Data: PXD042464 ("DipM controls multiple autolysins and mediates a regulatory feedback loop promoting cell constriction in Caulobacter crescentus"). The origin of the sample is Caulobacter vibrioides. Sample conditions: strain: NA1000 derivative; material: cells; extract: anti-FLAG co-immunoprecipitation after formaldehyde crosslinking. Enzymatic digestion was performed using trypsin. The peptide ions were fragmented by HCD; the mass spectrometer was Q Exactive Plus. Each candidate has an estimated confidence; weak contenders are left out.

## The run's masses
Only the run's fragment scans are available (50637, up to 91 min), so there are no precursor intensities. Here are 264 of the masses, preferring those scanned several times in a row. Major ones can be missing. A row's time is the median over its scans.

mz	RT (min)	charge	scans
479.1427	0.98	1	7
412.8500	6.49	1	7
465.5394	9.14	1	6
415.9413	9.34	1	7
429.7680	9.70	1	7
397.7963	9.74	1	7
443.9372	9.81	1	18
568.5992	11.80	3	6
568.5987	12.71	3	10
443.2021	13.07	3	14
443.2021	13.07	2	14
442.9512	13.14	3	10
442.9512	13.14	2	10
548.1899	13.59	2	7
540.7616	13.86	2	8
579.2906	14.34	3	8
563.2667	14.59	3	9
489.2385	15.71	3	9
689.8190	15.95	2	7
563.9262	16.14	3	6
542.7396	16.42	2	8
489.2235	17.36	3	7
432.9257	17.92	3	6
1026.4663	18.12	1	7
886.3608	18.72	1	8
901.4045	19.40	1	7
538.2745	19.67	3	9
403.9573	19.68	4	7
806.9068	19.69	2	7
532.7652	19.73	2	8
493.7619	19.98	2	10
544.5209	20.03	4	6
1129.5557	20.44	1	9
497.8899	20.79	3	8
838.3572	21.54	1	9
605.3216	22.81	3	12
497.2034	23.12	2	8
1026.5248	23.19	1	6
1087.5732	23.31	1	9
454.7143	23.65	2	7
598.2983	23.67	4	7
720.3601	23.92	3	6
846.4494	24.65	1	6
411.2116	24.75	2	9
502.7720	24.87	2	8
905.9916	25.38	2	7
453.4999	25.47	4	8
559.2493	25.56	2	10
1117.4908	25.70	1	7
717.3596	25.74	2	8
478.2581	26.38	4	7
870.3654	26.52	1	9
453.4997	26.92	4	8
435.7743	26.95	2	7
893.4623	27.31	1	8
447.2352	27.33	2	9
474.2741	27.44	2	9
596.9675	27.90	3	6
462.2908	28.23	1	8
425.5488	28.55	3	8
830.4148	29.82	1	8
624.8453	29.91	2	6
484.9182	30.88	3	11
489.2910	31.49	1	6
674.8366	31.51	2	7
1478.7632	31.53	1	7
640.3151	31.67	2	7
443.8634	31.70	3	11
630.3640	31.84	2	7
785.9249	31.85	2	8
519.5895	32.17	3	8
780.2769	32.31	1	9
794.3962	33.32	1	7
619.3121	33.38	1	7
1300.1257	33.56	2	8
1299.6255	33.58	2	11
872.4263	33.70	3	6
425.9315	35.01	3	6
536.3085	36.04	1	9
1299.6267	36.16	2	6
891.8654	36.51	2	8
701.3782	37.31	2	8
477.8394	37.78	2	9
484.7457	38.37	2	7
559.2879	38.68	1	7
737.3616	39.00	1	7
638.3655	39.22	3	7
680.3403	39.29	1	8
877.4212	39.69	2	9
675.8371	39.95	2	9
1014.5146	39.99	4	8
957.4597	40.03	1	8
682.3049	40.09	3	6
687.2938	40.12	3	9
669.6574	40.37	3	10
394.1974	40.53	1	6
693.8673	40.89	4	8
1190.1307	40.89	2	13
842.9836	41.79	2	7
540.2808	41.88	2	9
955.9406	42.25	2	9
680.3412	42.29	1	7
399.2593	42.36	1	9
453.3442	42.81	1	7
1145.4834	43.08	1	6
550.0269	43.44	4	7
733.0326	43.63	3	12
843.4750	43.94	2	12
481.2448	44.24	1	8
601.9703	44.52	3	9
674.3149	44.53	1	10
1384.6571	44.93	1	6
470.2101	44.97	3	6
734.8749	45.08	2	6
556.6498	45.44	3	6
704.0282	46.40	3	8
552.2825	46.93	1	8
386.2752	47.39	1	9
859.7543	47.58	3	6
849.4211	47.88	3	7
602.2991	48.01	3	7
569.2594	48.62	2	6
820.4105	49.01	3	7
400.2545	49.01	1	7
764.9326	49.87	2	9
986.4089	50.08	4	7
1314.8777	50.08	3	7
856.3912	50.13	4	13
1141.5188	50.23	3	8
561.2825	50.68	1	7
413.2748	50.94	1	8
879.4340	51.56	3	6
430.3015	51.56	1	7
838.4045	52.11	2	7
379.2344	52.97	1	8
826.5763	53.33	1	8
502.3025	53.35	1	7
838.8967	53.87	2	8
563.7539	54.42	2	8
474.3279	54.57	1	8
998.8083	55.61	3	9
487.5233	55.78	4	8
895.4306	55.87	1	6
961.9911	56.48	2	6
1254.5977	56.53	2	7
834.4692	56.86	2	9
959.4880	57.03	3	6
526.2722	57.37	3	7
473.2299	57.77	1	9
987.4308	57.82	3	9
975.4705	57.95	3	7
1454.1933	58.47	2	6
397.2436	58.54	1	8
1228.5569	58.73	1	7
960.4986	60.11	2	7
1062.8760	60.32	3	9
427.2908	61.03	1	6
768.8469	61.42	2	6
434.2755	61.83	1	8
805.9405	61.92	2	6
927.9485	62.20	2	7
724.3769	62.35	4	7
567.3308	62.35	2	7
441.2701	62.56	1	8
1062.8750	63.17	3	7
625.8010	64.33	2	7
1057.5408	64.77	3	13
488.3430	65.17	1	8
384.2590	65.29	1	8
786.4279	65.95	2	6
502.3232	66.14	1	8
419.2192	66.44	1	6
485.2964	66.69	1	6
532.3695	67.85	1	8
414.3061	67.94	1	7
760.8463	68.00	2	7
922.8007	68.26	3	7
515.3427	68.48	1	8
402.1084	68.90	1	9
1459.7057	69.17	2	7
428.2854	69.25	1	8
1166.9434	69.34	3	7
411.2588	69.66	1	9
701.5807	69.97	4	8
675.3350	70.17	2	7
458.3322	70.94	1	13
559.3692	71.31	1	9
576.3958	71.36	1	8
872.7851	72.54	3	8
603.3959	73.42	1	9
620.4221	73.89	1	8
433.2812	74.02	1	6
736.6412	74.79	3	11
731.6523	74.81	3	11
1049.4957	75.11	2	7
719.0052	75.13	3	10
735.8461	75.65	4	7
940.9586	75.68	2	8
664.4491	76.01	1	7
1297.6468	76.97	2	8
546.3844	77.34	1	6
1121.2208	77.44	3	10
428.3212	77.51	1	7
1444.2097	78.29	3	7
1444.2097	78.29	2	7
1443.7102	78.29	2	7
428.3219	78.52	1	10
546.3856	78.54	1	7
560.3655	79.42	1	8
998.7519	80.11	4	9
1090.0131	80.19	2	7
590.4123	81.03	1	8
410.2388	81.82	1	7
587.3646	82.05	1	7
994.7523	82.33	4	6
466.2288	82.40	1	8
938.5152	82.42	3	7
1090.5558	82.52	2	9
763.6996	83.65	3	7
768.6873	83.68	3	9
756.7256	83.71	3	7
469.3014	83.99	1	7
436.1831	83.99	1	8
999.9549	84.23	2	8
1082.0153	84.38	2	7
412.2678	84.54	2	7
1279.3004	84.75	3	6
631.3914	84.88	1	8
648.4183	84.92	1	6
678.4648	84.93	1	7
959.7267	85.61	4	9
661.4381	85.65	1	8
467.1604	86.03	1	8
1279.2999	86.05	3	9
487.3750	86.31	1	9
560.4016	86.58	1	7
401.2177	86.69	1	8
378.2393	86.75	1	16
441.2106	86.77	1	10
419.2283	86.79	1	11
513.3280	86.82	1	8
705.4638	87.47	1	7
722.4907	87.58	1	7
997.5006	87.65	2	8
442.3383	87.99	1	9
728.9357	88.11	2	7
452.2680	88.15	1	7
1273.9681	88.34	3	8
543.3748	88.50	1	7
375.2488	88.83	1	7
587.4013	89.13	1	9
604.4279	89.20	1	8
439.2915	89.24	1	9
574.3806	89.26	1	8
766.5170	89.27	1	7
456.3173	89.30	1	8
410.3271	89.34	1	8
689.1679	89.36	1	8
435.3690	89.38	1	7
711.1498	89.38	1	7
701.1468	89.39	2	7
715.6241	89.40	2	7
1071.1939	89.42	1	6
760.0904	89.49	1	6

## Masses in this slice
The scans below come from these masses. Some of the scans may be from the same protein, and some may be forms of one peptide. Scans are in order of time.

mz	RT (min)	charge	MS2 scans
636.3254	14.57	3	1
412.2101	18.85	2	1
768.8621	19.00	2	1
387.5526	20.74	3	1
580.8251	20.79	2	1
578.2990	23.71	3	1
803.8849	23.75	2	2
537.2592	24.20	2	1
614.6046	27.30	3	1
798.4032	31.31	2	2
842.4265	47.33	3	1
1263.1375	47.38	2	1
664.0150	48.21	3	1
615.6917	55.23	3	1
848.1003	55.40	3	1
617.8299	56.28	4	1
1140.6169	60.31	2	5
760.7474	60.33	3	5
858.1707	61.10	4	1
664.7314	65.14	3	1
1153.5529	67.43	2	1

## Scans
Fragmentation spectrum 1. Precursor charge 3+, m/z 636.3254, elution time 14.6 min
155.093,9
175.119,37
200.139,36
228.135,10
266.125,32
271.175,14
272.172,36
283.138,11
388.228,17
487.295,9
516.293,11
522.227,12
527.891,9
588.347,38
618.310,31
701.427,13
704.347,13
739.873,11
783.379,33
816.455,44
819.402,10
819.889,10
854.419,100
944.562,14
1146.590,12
Assignments: {"175.119": "y1", "388.228": "y4", "487.295": "y5", "588.347": "y6", "701.427": "y7", "816.455": "y8", "944.562": "y9", "516.293": "y10²⁺", "704.347": "y13²⁺", "739.873": "y14²⁺", "783.379": "y15²⁺", "854.419": "y17²⁺", "200.139": "b2", "271.175": "b3"}
Plausible peptides:
#1 AKAASATC[+57.0215]DSKDLTVAAAR 0.99

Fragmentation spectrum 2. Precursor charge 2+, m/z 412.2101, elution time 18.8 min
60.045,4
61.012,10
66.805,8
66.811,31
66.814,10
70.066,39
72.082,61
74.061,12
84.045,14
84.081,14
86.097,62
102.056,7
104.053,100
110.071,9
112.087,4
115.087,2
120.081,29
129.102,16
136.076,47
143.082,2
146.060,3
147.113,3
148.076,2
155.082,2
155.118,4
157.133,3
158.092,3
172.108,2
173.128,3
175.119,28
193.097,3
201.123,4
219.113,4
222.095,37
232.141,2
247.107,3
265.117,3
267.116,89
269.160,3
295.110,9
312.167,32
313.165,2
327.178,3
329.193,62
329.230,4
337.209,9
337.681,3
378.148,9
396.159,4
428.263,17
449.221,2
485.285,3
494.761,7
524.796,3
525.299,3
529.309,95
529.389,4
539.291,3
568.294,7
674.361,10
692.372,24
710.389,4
Assignments: {"175.119": "y1", "232.141": "y2", "329.193": "y3", "428.263": "y4", "529.309": "y5", "692.372": "y6", "295.110": "b2", "396.159": "b3", "158.092": "y1-NH3", "312.167": "y3-NH3", "674.361": "y6-H2O", "337.681": "y6-H2O²⁺", "378.148": "b3-H2O", "267.116": "a2", "155.082": "PG internal", "173.128": "TV-CO internal", "201.123": "TV internal", "247.107": "YT-H2O internal", "265.117": "YT internal", "70.066": "immonium P", "72.082": "immonium V", "74.061": "immonium T", "104.053": "immonium M", "112.087": "immonium R-NH3", "136.076": "immonium Y"}
Plausible peptides:
#1 MYTVPGR 0.99

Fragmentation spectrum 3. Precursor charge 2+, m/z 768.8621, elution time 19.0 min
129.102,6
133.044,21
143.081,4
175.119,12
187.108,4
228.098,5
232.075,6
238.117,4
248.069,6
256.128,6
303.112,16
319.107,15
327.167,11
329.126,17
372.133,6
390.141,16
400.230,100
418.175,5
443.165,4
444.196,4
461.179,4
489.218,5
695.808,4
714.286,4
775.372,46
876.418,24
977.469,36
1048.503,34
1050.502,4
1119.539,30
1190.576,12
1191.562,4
Assignments: {"175.119": "y1", "400.230": "y3", "775.372": "y6", "876.418": "y7", "977.469": "y8", "1048.503": "y9", "1119.539": "y10", "1190.576": "y11", "187.108": "b2", "418.175": "b4", "489.218": "b5", "329.126": "b3-H2O", "143.081": "AA internal", "232.075": "C[+57.0215]A internal", "248.069": "SC[+57.0215] internal", "303.112": "C[+57.0215]AA internal", "319.107": "SC[+57.0215]A internal", "390.141": "SC[+57.0215]AA internal", "133.044": "immonium C(cam)"}
Plausible peptides:
#1 VSC[+57.0215]AAATTPYDPQR 0.99

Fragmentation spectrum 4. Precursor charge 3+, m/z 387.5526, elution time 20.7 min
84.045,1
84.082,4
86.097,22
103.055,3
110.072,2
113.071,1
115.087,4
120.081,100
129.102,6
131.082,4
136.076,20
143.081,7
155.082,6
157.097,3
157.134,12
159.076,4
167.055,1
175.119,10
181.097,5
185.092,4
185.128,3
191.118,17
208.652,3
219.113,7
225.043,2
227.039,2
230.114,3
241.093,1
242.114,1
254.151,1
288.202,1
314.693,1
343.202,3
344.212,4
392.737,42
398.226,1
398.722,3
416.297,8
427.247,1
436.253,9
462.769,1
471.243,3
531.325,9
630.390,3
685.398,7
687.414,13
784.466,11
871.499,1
Assignments: {"175.119": "y1", "416.297": "y3", "208.652": "y3²⁺", "531.325": "y4", "314.693": "y5²⁺", "685.398": "y6", "343.202": "y6²⁺", "185.128": "b2", "398.226": "y7-H2O²⁺", "398.722": "y7-NH3²⁺", "157.134": "a2", "84.045": "immonium Q-NH3", "84.082": "immonium K-NH3", "86.097": "immonium L/I", "136.076": "immonium Y"}
Plausible peptides:
#1 ALYQGPDLKR 0.99

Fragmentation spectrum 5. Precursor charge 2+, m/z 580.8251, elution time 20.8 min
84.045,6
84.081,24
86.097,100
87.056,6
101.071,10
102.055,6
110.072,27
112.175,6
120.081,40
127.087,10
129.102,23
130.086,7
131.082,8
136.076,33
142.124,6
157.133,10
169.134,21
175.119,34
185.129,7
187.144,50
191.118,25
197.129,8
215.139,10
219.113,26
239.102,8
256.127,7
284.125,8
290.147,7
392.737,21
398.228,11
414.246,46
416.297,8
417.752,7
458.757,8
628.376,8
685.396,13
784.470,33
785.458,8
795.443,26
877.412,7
Same neutral mass as scan 4, at another charge and at about the same time. Shared peaks include that scan's b2, y1, y3 and y6.
Assignments: {"175.119": "y1", "416.297": "y3", "628.376": "y5", "685.396": "y6", "185.129": "b2", "795.443": "y7-H2O", "398.228": "y7-H2O²⁺", "157.133": "a2", "84.045": "immonium Q-NH3", "84.081": "immonium K-NH3", "86.097": "immonium L/I", "101.071": "immonium Q", "136.076": "immonium Y"}
Plausible peptides:
#1 ALYQGPDLKR 0.98

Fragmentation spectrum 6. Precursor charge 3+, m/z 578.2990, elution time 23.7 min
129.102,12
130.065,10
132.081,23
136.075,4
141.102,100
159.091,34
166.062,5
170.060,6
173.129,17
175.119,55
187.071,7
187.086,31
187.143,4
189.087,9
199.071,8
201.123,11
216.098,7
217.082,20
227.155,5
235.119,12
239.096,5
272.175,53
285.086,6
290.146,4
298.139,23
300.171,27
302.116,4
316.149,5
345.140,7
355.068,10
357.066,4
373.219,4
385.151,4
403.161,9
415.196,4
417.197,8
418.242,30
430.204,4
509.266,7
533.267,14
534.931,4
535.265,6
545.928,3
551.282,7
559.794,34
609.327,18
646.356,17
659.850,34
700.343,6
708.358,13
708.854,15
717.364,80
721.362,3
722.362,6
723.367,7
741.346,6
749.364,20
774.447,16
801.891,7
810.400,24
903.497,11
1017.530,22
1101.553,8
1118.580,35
Assignments: {"175.119": "y1", "290.146": "y2", "418.242": "y3", "533.267": "y4", "646.356": "y5", "774.447": "y6", "903.497": "y7", "1017.530": "y8", "509.266": "y8²⁺", "1118.580": "y9", "559.794": "y9²⁺", "609.327": "y10²⁺", "659.850": "y11²⁺", "717.364": "y12²⁺", "810.400": "y13²⁺", "300.171": "b2", "415.196": "b3", "1101.553": "y9-NH3", "551.282": "y9-NH3²⁺", "708.358": "y12-H2O²⁺", "708.854": "y12-NH3²⁺", "801.891": "y13-NH3²⁺", "535.265": "b9-H2O²⁺", "272.175": "a2", "173.129": "TV-CO internal", "189.087": "DT-CO internal", "199.071": "DT-H2O internal", "201.123": "TV internal", "216.098": "TN internal", "217.082": "DT internal", "298.139": "DTV-H2O internal", "316.149": "DTV internal", "345.140": "TNE internal", "385.151": "WDT-H2O internal", "403.161": "WDT internal", "417.197": "DTVT internal", "159.091": "immonium W"}
Plausible peptides:
#1 LWDTVTNEKLDKDR 0.99

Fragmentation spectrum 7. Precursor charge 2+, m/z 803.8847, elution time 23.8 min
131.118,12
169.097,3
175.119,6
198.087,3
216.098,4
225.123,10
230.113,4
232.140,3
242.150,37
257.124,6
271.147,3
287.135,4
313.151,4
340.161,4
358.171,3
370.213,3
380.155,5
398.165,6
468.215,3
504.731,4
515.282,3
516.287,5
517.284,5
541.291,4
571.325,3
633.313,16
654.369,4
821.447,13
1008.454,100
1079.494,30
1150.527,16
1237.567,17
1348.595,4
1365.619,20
Assignments: {"175.119": "y1", "232.140": "y2", "633.313": "y6", "1008.454": "y9", "504.731": "y9²⁺", "1079.494": "y10", "1150.527": "y11", "1237.567": "y12", "1365.619": "y13", "242.150": "b2", "1348.595": "y13-NH3", "225.123": "b2-NH3", "169.097": "AP internal", "198.087": "QS-H2O internal", "216.098": "QS internal", "230.113": "SAA internal", "257.124": "QQ internal", "287.135": "QSA internal", "358.171": "QSAA internal"}
Plausible peptides:
#1 IQQSAAPYDAAMQGR 0.99

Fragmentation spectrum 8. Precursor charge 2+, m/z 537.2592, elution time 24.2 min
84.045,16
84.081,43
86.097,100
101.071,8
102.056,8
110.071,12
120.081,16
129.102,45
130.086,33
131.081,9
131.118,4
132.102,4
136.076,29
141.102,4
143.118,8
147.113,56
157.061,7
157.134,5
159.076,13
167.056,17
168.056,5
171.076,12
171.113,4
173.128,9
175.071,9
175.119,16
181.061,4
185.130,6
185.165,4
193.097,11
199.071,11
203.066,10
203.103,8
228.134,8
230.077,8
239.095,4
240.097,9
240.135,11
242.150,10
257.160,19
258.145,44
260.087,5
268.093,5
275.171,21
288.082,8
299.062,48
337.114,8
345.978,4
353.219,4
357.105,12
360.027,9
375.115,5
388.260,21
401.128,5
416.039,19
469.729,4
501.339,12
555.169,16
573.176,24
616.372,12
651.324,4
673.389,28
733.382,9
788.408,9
Assignments: {"147.113": "y1", "275.171": "y2", "388.260": "y3", "501.339": "y4", "616.372": "y5", "673.389": "y6", "788.408": "y7", "199.071": "b2", "401.128": "b4", "573.176": "b6", "129.102": "y1-H2O", "130.086": "y1-NH3", "257.160": "y2-H2O", "258.145": "y2-NH3", "181.061": "b2-H2O", "268.093": "b3-H2O", "555.169": "b6-H2O", "84.045": "a1", "171.076": "a2", "157.061": "SS-H2O internal", "175.071": "SS internal", "203.066": "SD internal", "242.150": "LQ internal", "260.087": "SDG internal", "288.082": "DGD internal", "375.115": "SDGD internal", "84.081": "immonium K-NH3", "86.097": "immonium L/I", "101.071": "immonium Q"}
Plausible peptides:
#1 [-17.0265]-QSSDGDILQK 0.99

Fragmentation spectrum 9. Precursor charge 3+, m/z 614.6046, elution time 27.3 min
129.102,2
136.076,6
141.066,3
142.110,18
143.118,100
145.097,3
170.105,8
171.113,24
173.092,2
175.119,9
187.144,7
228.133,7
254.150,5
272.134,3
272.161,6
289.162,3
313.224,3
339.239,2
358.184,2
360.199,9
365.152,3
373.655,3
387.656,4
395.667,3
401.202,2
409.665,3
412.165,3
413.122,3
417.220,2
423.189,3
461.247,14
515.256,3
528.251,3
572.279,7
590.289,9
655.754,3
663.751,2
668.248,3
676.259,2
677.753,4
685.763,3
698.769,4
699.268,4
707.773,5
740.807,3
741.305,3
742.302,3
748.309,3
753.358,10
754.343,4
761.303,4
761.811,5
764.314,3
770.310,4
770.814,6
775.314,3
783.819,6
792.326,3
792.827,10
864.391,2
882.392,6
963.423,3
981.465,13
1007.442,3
Assignments: none
Plausible peptides: not identified

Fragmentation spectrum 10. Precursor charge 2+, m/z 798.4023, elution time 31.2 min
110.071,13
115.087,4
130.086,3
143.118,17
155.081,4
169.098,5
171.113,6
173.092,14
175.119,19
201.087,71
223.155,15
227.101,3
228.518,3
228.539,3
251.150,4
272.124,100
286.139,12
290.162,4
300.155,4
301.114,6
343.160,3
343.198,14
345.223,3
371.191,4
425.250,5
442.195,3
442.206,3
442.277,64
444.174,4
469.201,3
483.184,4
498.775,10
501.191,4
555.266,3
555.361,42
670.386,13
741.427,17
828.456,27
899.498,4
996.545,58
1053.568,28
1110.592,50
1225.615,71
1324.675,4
Assignments: {"175.119": "y1", "345.223": "y3", "442.277": "y4", "555.361": "y5", "670.386": "y6", "741.427": "y7", "828.456": "y8", "899.498": "y9", "996.545": "y10", "498.775": "y10²⁺", "1053.568": "y11", "1110.592": "y12", "1225.615": "y13", "1324.675": "y14", "201.087": "b2", "272.124": "b3", "371.191": "b4", "425.250": "y4-NH3", "173.092": "a2", "343.198": "a4", "143.118": "AV-CO internal", "155.081": "GP internal", "169.098": "PA internal", "171.113": "AV internal", "286.139": "AVD internal", "300.155": "EAV internal", "343.160": "AVDG internal", "442.195": "PASAD internal"}
Plausible peptides:
#1 AEAVDGGPASADIPAVR 0.99

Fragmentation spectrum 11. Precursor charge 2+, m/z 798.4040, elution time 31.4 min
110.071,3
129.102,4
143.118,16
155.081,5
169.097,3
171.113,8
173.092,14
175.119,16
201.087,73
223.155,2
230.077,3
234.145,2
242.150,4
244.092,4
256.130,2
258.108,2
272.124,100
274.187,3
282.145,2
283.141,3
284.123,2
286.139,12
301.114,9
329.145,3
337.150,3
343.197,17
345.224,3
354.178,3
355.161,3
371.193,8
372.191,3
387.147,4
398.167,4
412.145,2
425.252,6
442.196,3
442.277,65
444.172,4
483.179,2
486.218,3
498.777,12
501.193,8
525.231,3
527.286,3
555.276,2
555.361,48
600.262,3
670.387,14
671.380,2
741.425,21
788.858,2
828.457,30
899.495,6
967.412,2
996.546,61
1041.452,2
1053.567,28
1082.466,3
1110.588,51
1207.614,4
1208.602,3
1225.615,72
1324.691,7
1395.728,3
Same precursor as scan 10 and at about the same time. Recurring here: that scan's y8, y9, y10, y10²⁺, y11, y12, y13 and y14.
Assignments: {"175.119": "y1", "274.187": "y2", "345.224": "y3", "442.277": "y4", "555.361": "y5", "670.387": "y6", "741.425": "y7", "828.457": "y8", "899.495": "y9", "996.546": "y10", "498.777": "y10²⁺", "1053.567": "y11", "527.286": "y11²⁺", "1110.588": "y12", "1225.615": "y13", "1324.691": "y14", "1395.728": "y15", "201.087": "b2", "272.124": "b3", "371.193": "b4", "486.218": "b5", "600.262": "b7", "1041.452": "b12", "425.252": "y4-NH3", "1207.614": "y13-H2O", "525.231": "b6-H2O", "173.092": "a2", "343.197": "a4", "143.118": "AV-CO internal", "155.081": "GP internal", "169.097": "PA internal", "171.113": "AV internal", "230.077": "DGG internal", "256.130": "PAS internal", "283.141": "GGPA internal", "286.139": "AVD internal", "329.145": "VDGG internal", "442.196": "PASAD internal", "555.276": "PASADI internal"}
Plausible peptides:
#1 AEAVDGGPASADIPAVR 0.99

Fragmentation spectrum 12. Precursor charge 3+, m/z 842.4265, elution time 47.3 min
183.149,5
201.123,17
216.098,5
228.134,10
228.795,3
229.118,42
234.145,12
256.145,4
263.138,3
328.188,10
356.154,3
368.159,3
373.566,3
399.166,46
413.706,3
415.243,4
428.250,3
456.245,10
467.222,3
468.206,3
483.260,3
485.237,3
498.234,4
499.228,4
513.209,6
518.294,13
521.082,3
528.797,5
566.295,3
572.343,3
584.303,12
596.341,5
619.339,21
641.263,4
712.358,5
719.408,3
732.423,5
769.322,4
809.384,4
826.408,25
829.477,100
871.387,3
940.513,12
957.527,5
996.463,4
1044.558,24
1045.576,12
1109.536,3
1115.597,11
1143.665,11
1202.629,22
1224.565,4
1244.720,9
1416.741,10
Assignments: {"234.145": "y2", "518.294": "y5", "619.339": "y6", "732.423": "y7", "829.477": "y8", "415.243": "y8²⁺", "957.527": "y9", "1044.558": "y10", "1115.597": "y11", "1202.629": "y12", "1416.741": "y14", "229.118": "b2", "328.188": "b3", "456.245": "b4", "584.303": "b6", "712.358": "b8", "826.408": "b9", "1109.536": "b11", "1224.565": "b12", "940.513": "y9-NH3", "566.295": "b6-H2O", "809.384": "b9-NH3", "201.123": "a2", "428.250": "a4", "216.098": "SQ internal", "228.134": "VQ internal", "399.166": "PWD internal", "498.234": "PWDV internal", "513.209": "NPWD internal", "596.341": "PLTGNI internal"}
Plausible peptides:
#1 VEVQGAGANPWDVSASQPLTGNISK 0.99

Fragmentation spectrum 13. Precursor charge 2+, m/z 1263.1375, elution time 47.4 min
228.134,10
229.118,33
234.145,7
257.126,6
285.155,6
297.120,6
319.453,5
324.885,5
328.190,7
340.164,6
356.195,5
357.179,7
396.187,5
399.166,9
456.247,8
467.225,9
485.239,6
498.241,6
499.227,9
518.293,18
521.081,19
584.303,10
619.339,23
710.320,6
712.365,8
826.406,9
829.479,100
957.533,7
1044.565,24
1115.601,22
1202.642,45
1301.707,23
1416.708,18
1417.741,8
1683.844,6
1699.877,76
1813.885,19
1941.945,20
Same neutral mass as scan 12, at another charge and at about the same time. Recurring here: that scan's y2, y5, y6, y8, y9, y10, y11 and y12.
Assignments: {"234.145": "y2", "518.293": "y5", "619.339": "y6", "829.479": "y8", "957.533": "y9", "1044.565": "y10", "1115.601": "y11", "1202.642": "y12", "1301.707": "y13", "1416.708": "y14", "1699.877": "y16", "1813.885": "y17", "1941.945": "y19", "229.118": "b2", "328.190": "b3", "456.247": "b4", "584.303": "b6", "712.365": "b8", "826.406": "b9", "228.134": "VQ internal", "257.126": "QGA internal", "285.155": "VQG internal", "340.164": "GANP internal", "356.195": "VQGA internal", "357.179": "EVQ internal", "399.166": "PWD internal"}
Plausible peptides:
#1 VEVQGAGANPWDVSASQPLTGNISK 0.99

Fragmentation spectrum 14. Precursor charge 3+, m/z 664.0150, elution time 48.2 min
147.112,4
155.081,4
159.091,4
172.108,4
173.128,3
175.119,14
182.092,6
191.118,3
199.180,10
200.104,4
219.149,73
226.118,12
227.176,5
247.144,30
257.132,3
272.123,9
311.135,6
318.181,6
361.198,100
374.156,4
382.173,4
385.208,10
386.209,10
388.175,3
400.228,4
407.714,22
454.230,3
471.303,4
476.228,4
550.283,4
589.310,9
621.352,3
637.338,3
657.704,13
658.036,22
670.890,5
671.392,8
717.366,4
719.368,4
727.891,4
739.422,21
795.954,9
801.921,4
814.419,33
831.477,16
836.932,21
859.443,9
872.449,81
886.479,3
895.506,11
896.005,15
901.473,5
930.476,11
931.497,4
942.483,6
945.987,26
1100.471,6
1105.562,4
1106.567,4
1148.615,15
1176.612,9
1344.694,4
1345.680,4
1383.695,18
Assignments: {"175.119": "y1", "361.198": "y2", "476.228": "y3", "589.310": "y4", "717.366": "y5", "814.419": "y6", "407.714": "y6²⁺", "942.483": "y8", "836.932": "y15²⁺", "872.449": "y16²⁺", "945.987": "y17²⁺", "247.144": "b2", "318.181": "b3", "1176.612": "b12", "637.338": "b13²⁺", "219.149": "a2", "1148.615": "a12", "226.118": "PQ internal", "400.228": "AATR internal", "454.230": "PQLD internal", "159.091": "immonium W"}
Plausible peptides:
#1 VFAATRPSAFGAPQLDWR 0.99

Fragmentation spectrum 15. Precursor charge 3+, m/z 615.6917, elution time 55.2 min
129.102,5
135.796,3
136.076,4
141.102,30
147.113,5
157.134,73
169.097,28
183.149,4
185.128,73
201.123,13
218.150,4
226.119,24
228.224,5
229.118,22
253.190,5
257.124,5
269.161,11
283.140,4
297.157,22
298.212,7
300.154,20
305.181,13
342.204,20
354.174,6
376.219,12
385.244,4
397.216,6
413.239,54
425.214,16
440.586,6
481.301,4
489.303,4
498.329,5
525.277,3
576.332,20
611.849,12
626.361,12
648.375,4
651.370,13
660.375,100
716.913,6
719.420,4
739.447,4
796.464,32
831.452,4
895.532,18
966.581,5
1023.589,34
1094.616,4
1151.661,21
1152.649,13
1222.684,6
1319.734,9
Assignments: {"147.113": "y1", "218.150": "y2", "305.181": "y3", "376.219": "y4", "489.303": "y5", "626.361": "y6", "739.447": "y7", "796.464": "y8", "895.532": "y9", "966.581": "y10", "1023.589": "y11", "1094.616": "y12", "1151.661": "y13", "576.332": "y13²⁺", "1222.684": "y14", "611.849": "y14²⁺", "1319.734": "y15", "660.375": "y15²⁺", "716.913": "y16²⁺", "185.128": "b2", "298.212": "b3", "413.239": "b4", "129.102": "y1-H2O", "201.123": "y2-NH3", "651.370": "y15-H2O²⁺", "157.134": "a2", "385.244": "a4", "141.102": "PA-CO internal", "169.097": "PA internal", "226.119": "PAG internal", "229.118": "ID internal", "257.124": "AGAG internal", "297.157": "PAGA internal", "342.204": "LID internal", "354.174": "PAGAG internal", "425.214": "PAGAGA internal"}
Plausible peptides:
#1 ALIDIPAGAGAVGLHLASAK 0.99

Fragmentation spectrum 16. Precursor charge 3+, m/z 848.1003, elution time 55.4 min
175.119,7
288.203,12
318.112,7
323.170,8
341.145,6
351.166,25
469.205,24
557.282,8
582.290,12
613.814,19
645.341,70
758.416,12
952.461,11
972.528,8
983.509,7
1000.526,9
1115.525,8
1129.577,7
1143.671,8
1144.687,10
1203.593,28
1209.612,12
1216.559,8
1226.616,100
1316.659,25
Assignments: {"175.119": "y1", "288.203": "y2", "645.341": "y5", "323.170": "y5²⁺", "758.416": "y6", "1000.526": "y8", "1129.577": "y9", "1226.616": "y10", "613.814": "y10²⁺", "972.528": "b9", "1203.593": "b11", "1316.659": "b12", "983.509": "y8-NH3", "1209.612": "y10-NH3", "1115.525": "b10-NH3", "341.145": "PEN internal", "469.205": "PENQ internal", "582.290": "PENQL internal"}
Plausible peptides:
#1 KVWSALATDC[+57.0215]ALPENQLPMELR 0.90

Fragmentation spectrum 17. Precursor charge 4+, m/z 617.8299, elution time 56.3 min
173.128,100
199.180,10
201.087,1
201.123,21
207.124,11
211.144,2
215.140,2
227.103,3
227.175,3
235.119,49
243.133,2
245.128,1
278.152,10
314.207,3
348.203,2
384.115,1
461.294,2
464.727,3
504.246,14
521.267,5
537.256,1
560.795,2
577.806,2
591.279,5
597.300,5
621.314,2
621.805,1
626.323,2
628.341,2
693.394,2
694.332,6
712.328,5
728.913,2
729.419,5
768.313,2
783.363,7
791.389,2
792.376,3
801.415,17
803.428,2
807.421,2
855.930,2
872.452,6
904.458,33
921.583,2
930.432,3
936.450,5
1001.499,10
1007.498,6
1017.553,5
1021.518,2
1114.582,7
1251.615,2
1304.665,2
Assignments: {"278.152": "y2", "504.246": "y4", "591.279": "y5", "801.415": "y7", "872.452": "y8", "1001.499": "y9", "1114.582": "y10", "626.323": "y11²⁺", "855.930": "y16²⁺", "904.458": "y17²⁺", "1021.518": "y19²⁺", "201.123": "b2", "314.207": "b3", "173.128": "a2", "199.180": "IL-CO internal", "201.087": "EA internal", "207.124": "PH-CO internal", "211.144": "LP internal", "215.140": "IE-CO internal", "227.103": "PE internal", "227.175": "IL internal", "235.119": "PH internal", "243.133": "IE internal", "348.203": "LPH internal"}
Plausible peptides:
#1 SILLPHPSAGMLHIEAPLSPEMK 0.99

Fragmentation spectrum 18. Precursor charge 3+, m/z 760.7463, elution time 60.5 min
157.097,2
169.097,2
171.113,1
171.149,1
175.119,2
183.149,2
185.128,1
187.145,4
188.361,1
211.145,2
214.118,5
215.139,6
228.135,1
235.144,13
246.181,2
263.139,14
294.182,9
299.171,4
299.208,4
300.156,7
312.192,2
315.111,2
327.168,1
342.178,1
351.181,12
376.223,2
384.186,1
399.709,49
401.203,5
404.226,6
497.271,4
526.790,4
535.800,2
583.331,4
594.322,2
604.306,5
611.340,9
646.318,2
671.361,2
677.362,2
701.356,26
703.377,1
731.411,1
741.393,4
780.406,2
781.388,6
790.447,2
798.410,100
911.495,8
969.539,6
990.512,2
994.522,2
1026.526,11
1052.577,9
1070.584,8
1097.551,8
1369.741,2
Assignments: {"175.119": "y1", "404.226": "y3", "604.306": "y5", "701.356": "y6", "351.181": "y6²⁺", "798.410": "y7", "399.709": "y7²⁺", "911.495": "y8", "1026.526": "y9", "1097.551": "y10", "263.139": "b2", "376.223": "b3", "969.539": "b10", "1070.584": "b11", "1369.741": "b14", "342.178": "y6-H2O²⁺", "780.406": "y7-H2O", "781.388": "y7-NH3", "741.393": "b8-H2O", "1052.577": "b11-H2O", "235.144": "a2", "169.097": "AP internal", "171.113": "IG internal", "183.149": "PL-CO internal", "185.128": "LA internal", "187.145": "LT-CO internal", "211.145": "PL internal", "215.139": "LT internal", "294.182": "PLT-H2O internal", "300.156": "LAD internal", "312.192": "PLT internal", "327.168": "PTGA internal", "401.203": "TLAD internal", "611.340": "PLTLAD internal"}
Plausible peptides:
#1 YVIGPTGAPLTLADLPPAETQR 0.99

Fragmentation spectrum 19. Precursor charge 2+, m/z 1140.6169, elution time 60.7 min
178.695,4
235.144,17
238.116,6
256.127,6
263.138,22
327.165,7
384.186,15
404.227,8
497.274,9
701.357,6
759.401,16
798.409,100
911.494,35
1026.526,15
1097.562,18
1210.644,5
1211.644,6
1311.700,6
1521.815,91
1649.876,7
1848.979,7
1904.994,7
Same neutral mass as scan 18, in a different charge state and at about the same time. Shared peaks include that scan's b2, y3, y6, y7, y8, y9 and y10.
Assignments: {"404.227": "y3", "701.357": "y6", "798.409": "y7", "911.494": "y8", "1026.526": "y9", "1097.562": "y10", "1210.644": "y11", "1311.700": "y12", "1521.815": "y14", "1649.876": "y16", "1904.994": "y19", "263.138": "b2", "759.401": "b8", "235.144": "a2", "238.116": "GPT-H2O internal", "256.127": "GPT internal", "327.165": "PTGA internal", "1211.644": "y11 iso1"}
Plausible peptides:
#1 YVIGPTGAPLTLADLPPAETQR 0.99

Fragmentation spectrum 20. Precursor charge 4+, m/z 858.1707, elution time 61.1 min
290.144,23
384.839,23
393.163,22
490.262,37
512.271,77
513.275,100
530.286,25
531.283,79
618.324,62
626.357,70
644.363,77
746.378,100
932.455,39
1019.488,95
Assignments: {"290.144": "y2", "490.262": "y4", "618.324": "y5", "746.378": "y6", "932.455": "y7", "1019.488": "y8"}
Plausible peptides:
#1 GGLLSLDEAC[+57.0215]DRYKLTNDEFLSWQQSIDR 0.60

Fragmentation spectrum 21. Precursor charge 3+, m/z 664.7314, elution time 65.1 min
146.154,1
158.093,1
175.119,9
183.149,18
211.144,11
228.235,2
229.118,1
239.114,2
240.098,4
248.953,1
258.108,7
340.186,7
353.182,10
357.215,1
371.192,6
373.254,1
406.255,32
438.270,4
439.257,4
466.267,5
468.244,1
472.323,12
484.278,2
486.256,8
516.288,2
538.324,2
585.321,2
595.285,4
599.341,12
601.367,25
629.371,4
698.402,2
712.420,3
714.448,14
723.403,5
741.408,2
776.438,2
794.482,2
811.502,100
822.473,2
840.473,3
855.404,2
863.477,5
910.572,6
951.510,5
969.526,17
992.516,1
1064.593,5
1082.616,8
Assignments: {"175.119": "y1", "373.254": "y3", "472.323": "y4", "601.367": "y5", "714.448": "y6", "811.502": "y7", "406.255": "y7²⁺", "910.572": "y8", "258.108": "b2", "371.192": "b3", "484.278": "b4", "741.408": "b6", "840.473": "b7", "969.526": "b8", "1082.616": "b9", "158.093": "y1-NH3", "794.482": "y7-NH3", "240.098": "b2-H2O", "353.182": "b3-H2O", "466.267": "b4-H2O", "723.403": "b6-H2O", "822.473": "b7-H2O", "951.510": "b8-H2O", "1064.593": "b9-H2O", "183.149": "PL-CO internal", "211.144": "PL internal", "229.118": "EV internal", "340.186": "PLE internal", "357.215": "KEV internal", "439.257": "EIVP internal", "486.256": "KEVE internal", "538.324": "PLEVV internal"}
Plausible peptides:
#1 EQLIKEVEIVPLEVVVR 0.99

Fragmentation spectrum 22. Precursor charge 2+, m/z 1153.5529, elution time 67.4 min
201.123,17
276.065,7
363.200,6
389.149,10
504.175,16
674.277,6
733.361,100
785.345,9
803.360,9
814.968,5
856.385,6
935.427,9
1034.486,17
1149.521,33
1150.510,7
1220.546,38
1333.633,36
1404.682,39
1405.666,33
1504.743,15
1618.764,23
Assignments: {"363.200": "y3", "733.361": "y6", "935.427": "y8", "1034.486": "y9", "1149.521": "y10", "1220.546": "y11", "1333.633": "y12", "1404.682": "y13", "1618.764": "y15", "201.123": "b2", "803.360": "b7", "785.345": "b7-H2O", "276.065": "DC[+57.0215] internal", "389.149": "DC[+57.0215]L internal", "504.175": "DC[+57.0215]LD internal"}
Plausible peptides:
#1 VTVDC[+57.0215]LDVALADVSDPWSTSR 0.99

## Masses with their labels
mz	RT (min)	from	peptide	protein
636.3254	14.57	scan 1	AKAASATC[+57.0215]DSKDLTVAAAR	Uncharacterized protein (A0A0H3C6I3)
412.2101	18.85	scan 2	MYTVPGR	CBM-cenC domain-containing protein (A0A0H3C9V4)
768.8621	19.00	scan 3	VSC[+57.0215]AAATTPYDPQR	phyK
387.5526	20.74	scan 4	ALYQGPDLKR	phyK
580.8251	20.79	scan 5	ALYQGPDLKR	phyK
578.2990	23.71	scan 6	LWDTVTNEKLDKDR	purC1
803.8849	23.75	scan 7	IQQSAAPYDAAMQGR	CBM-cenC domain-containing protein (A0A0H3C9V4)
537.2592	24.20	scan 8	[-17.0265]-QSSDGDILQK	CBM-cenC domain-containing protein (A0A0H3C9V4)
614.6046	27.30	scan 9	unassigned	-
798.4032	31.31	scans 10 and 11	AEAVDGGPASADIPAVR	CBM-cenC domain-containing protein (A0A0H3C9V4)
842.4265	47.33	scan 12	VEVQGAGANPWDVSASQPLTGNISK	CBM-cenC domain-containing protein (A0A0H3C9V4)
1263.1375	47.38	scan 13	VEVQGAGANPWDVSASQPLTGNISK	CBM-cenC domain-containing protein (A0A0H3C9V4)
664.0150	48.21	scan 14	VFAATRPSAFGAPQLDWR	phyK
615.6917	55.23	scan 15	ALIDIPAGAGAVGLHLASAK	CBM-cenC domain-containing protein (A0A0H3C9V4)
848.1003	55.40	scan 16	KVWSALATDC[+57.0215]ALPENQLPMELR	flaF
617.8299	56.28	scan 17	SILLPHPSAGMLHIEAPLSPEMK	Pseudouridine synthase (A0A0H3C9P6)
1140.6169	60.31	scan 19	YVIGPTGAPLTLADLPPAETQR	sciP
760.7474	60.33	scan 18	YVIGPTGAPLTLADLPPAETQR	sciP
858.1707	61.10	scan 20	GGLLSLDEAC[+57.0215]DRYKLTNDEFLSWQQSIDR (uncertain)	sciP, if the peptide is right
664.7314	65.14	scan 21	EQLIKEVEIVPLEVVVR	purC1
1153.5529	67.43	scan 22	VTVDC[+57.0215]LDVALADVSDPWSTSR	DUF2948 domain-containing protein (A0A0H3CAM6)

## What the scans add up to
- Scans 2, 7, 8, 10, 11, 12, 13 and 15: 6 peptides of CBM-cenC domain-containing protein (CCNA_01604, A0A0H3C9V4). These scans cover residues 27-36, 70-94, 106-137 and 146-172 of its 197 residues.
- Scans 3, 4, 5 and 14: 3 peptides of histidine kinase (phyK, A0A0H3CDH4). These scans cover residues 113-126, 206-223 and 416-425 of its 567 residues.
- Scans 6 and 21: 2 peptides of Phosphoribosylaminoimidazole-succinocarboxamide synthase 1 (purC1, Q9A5F9). These scans cover residues 79-95 and 205-218 of its 252 residues.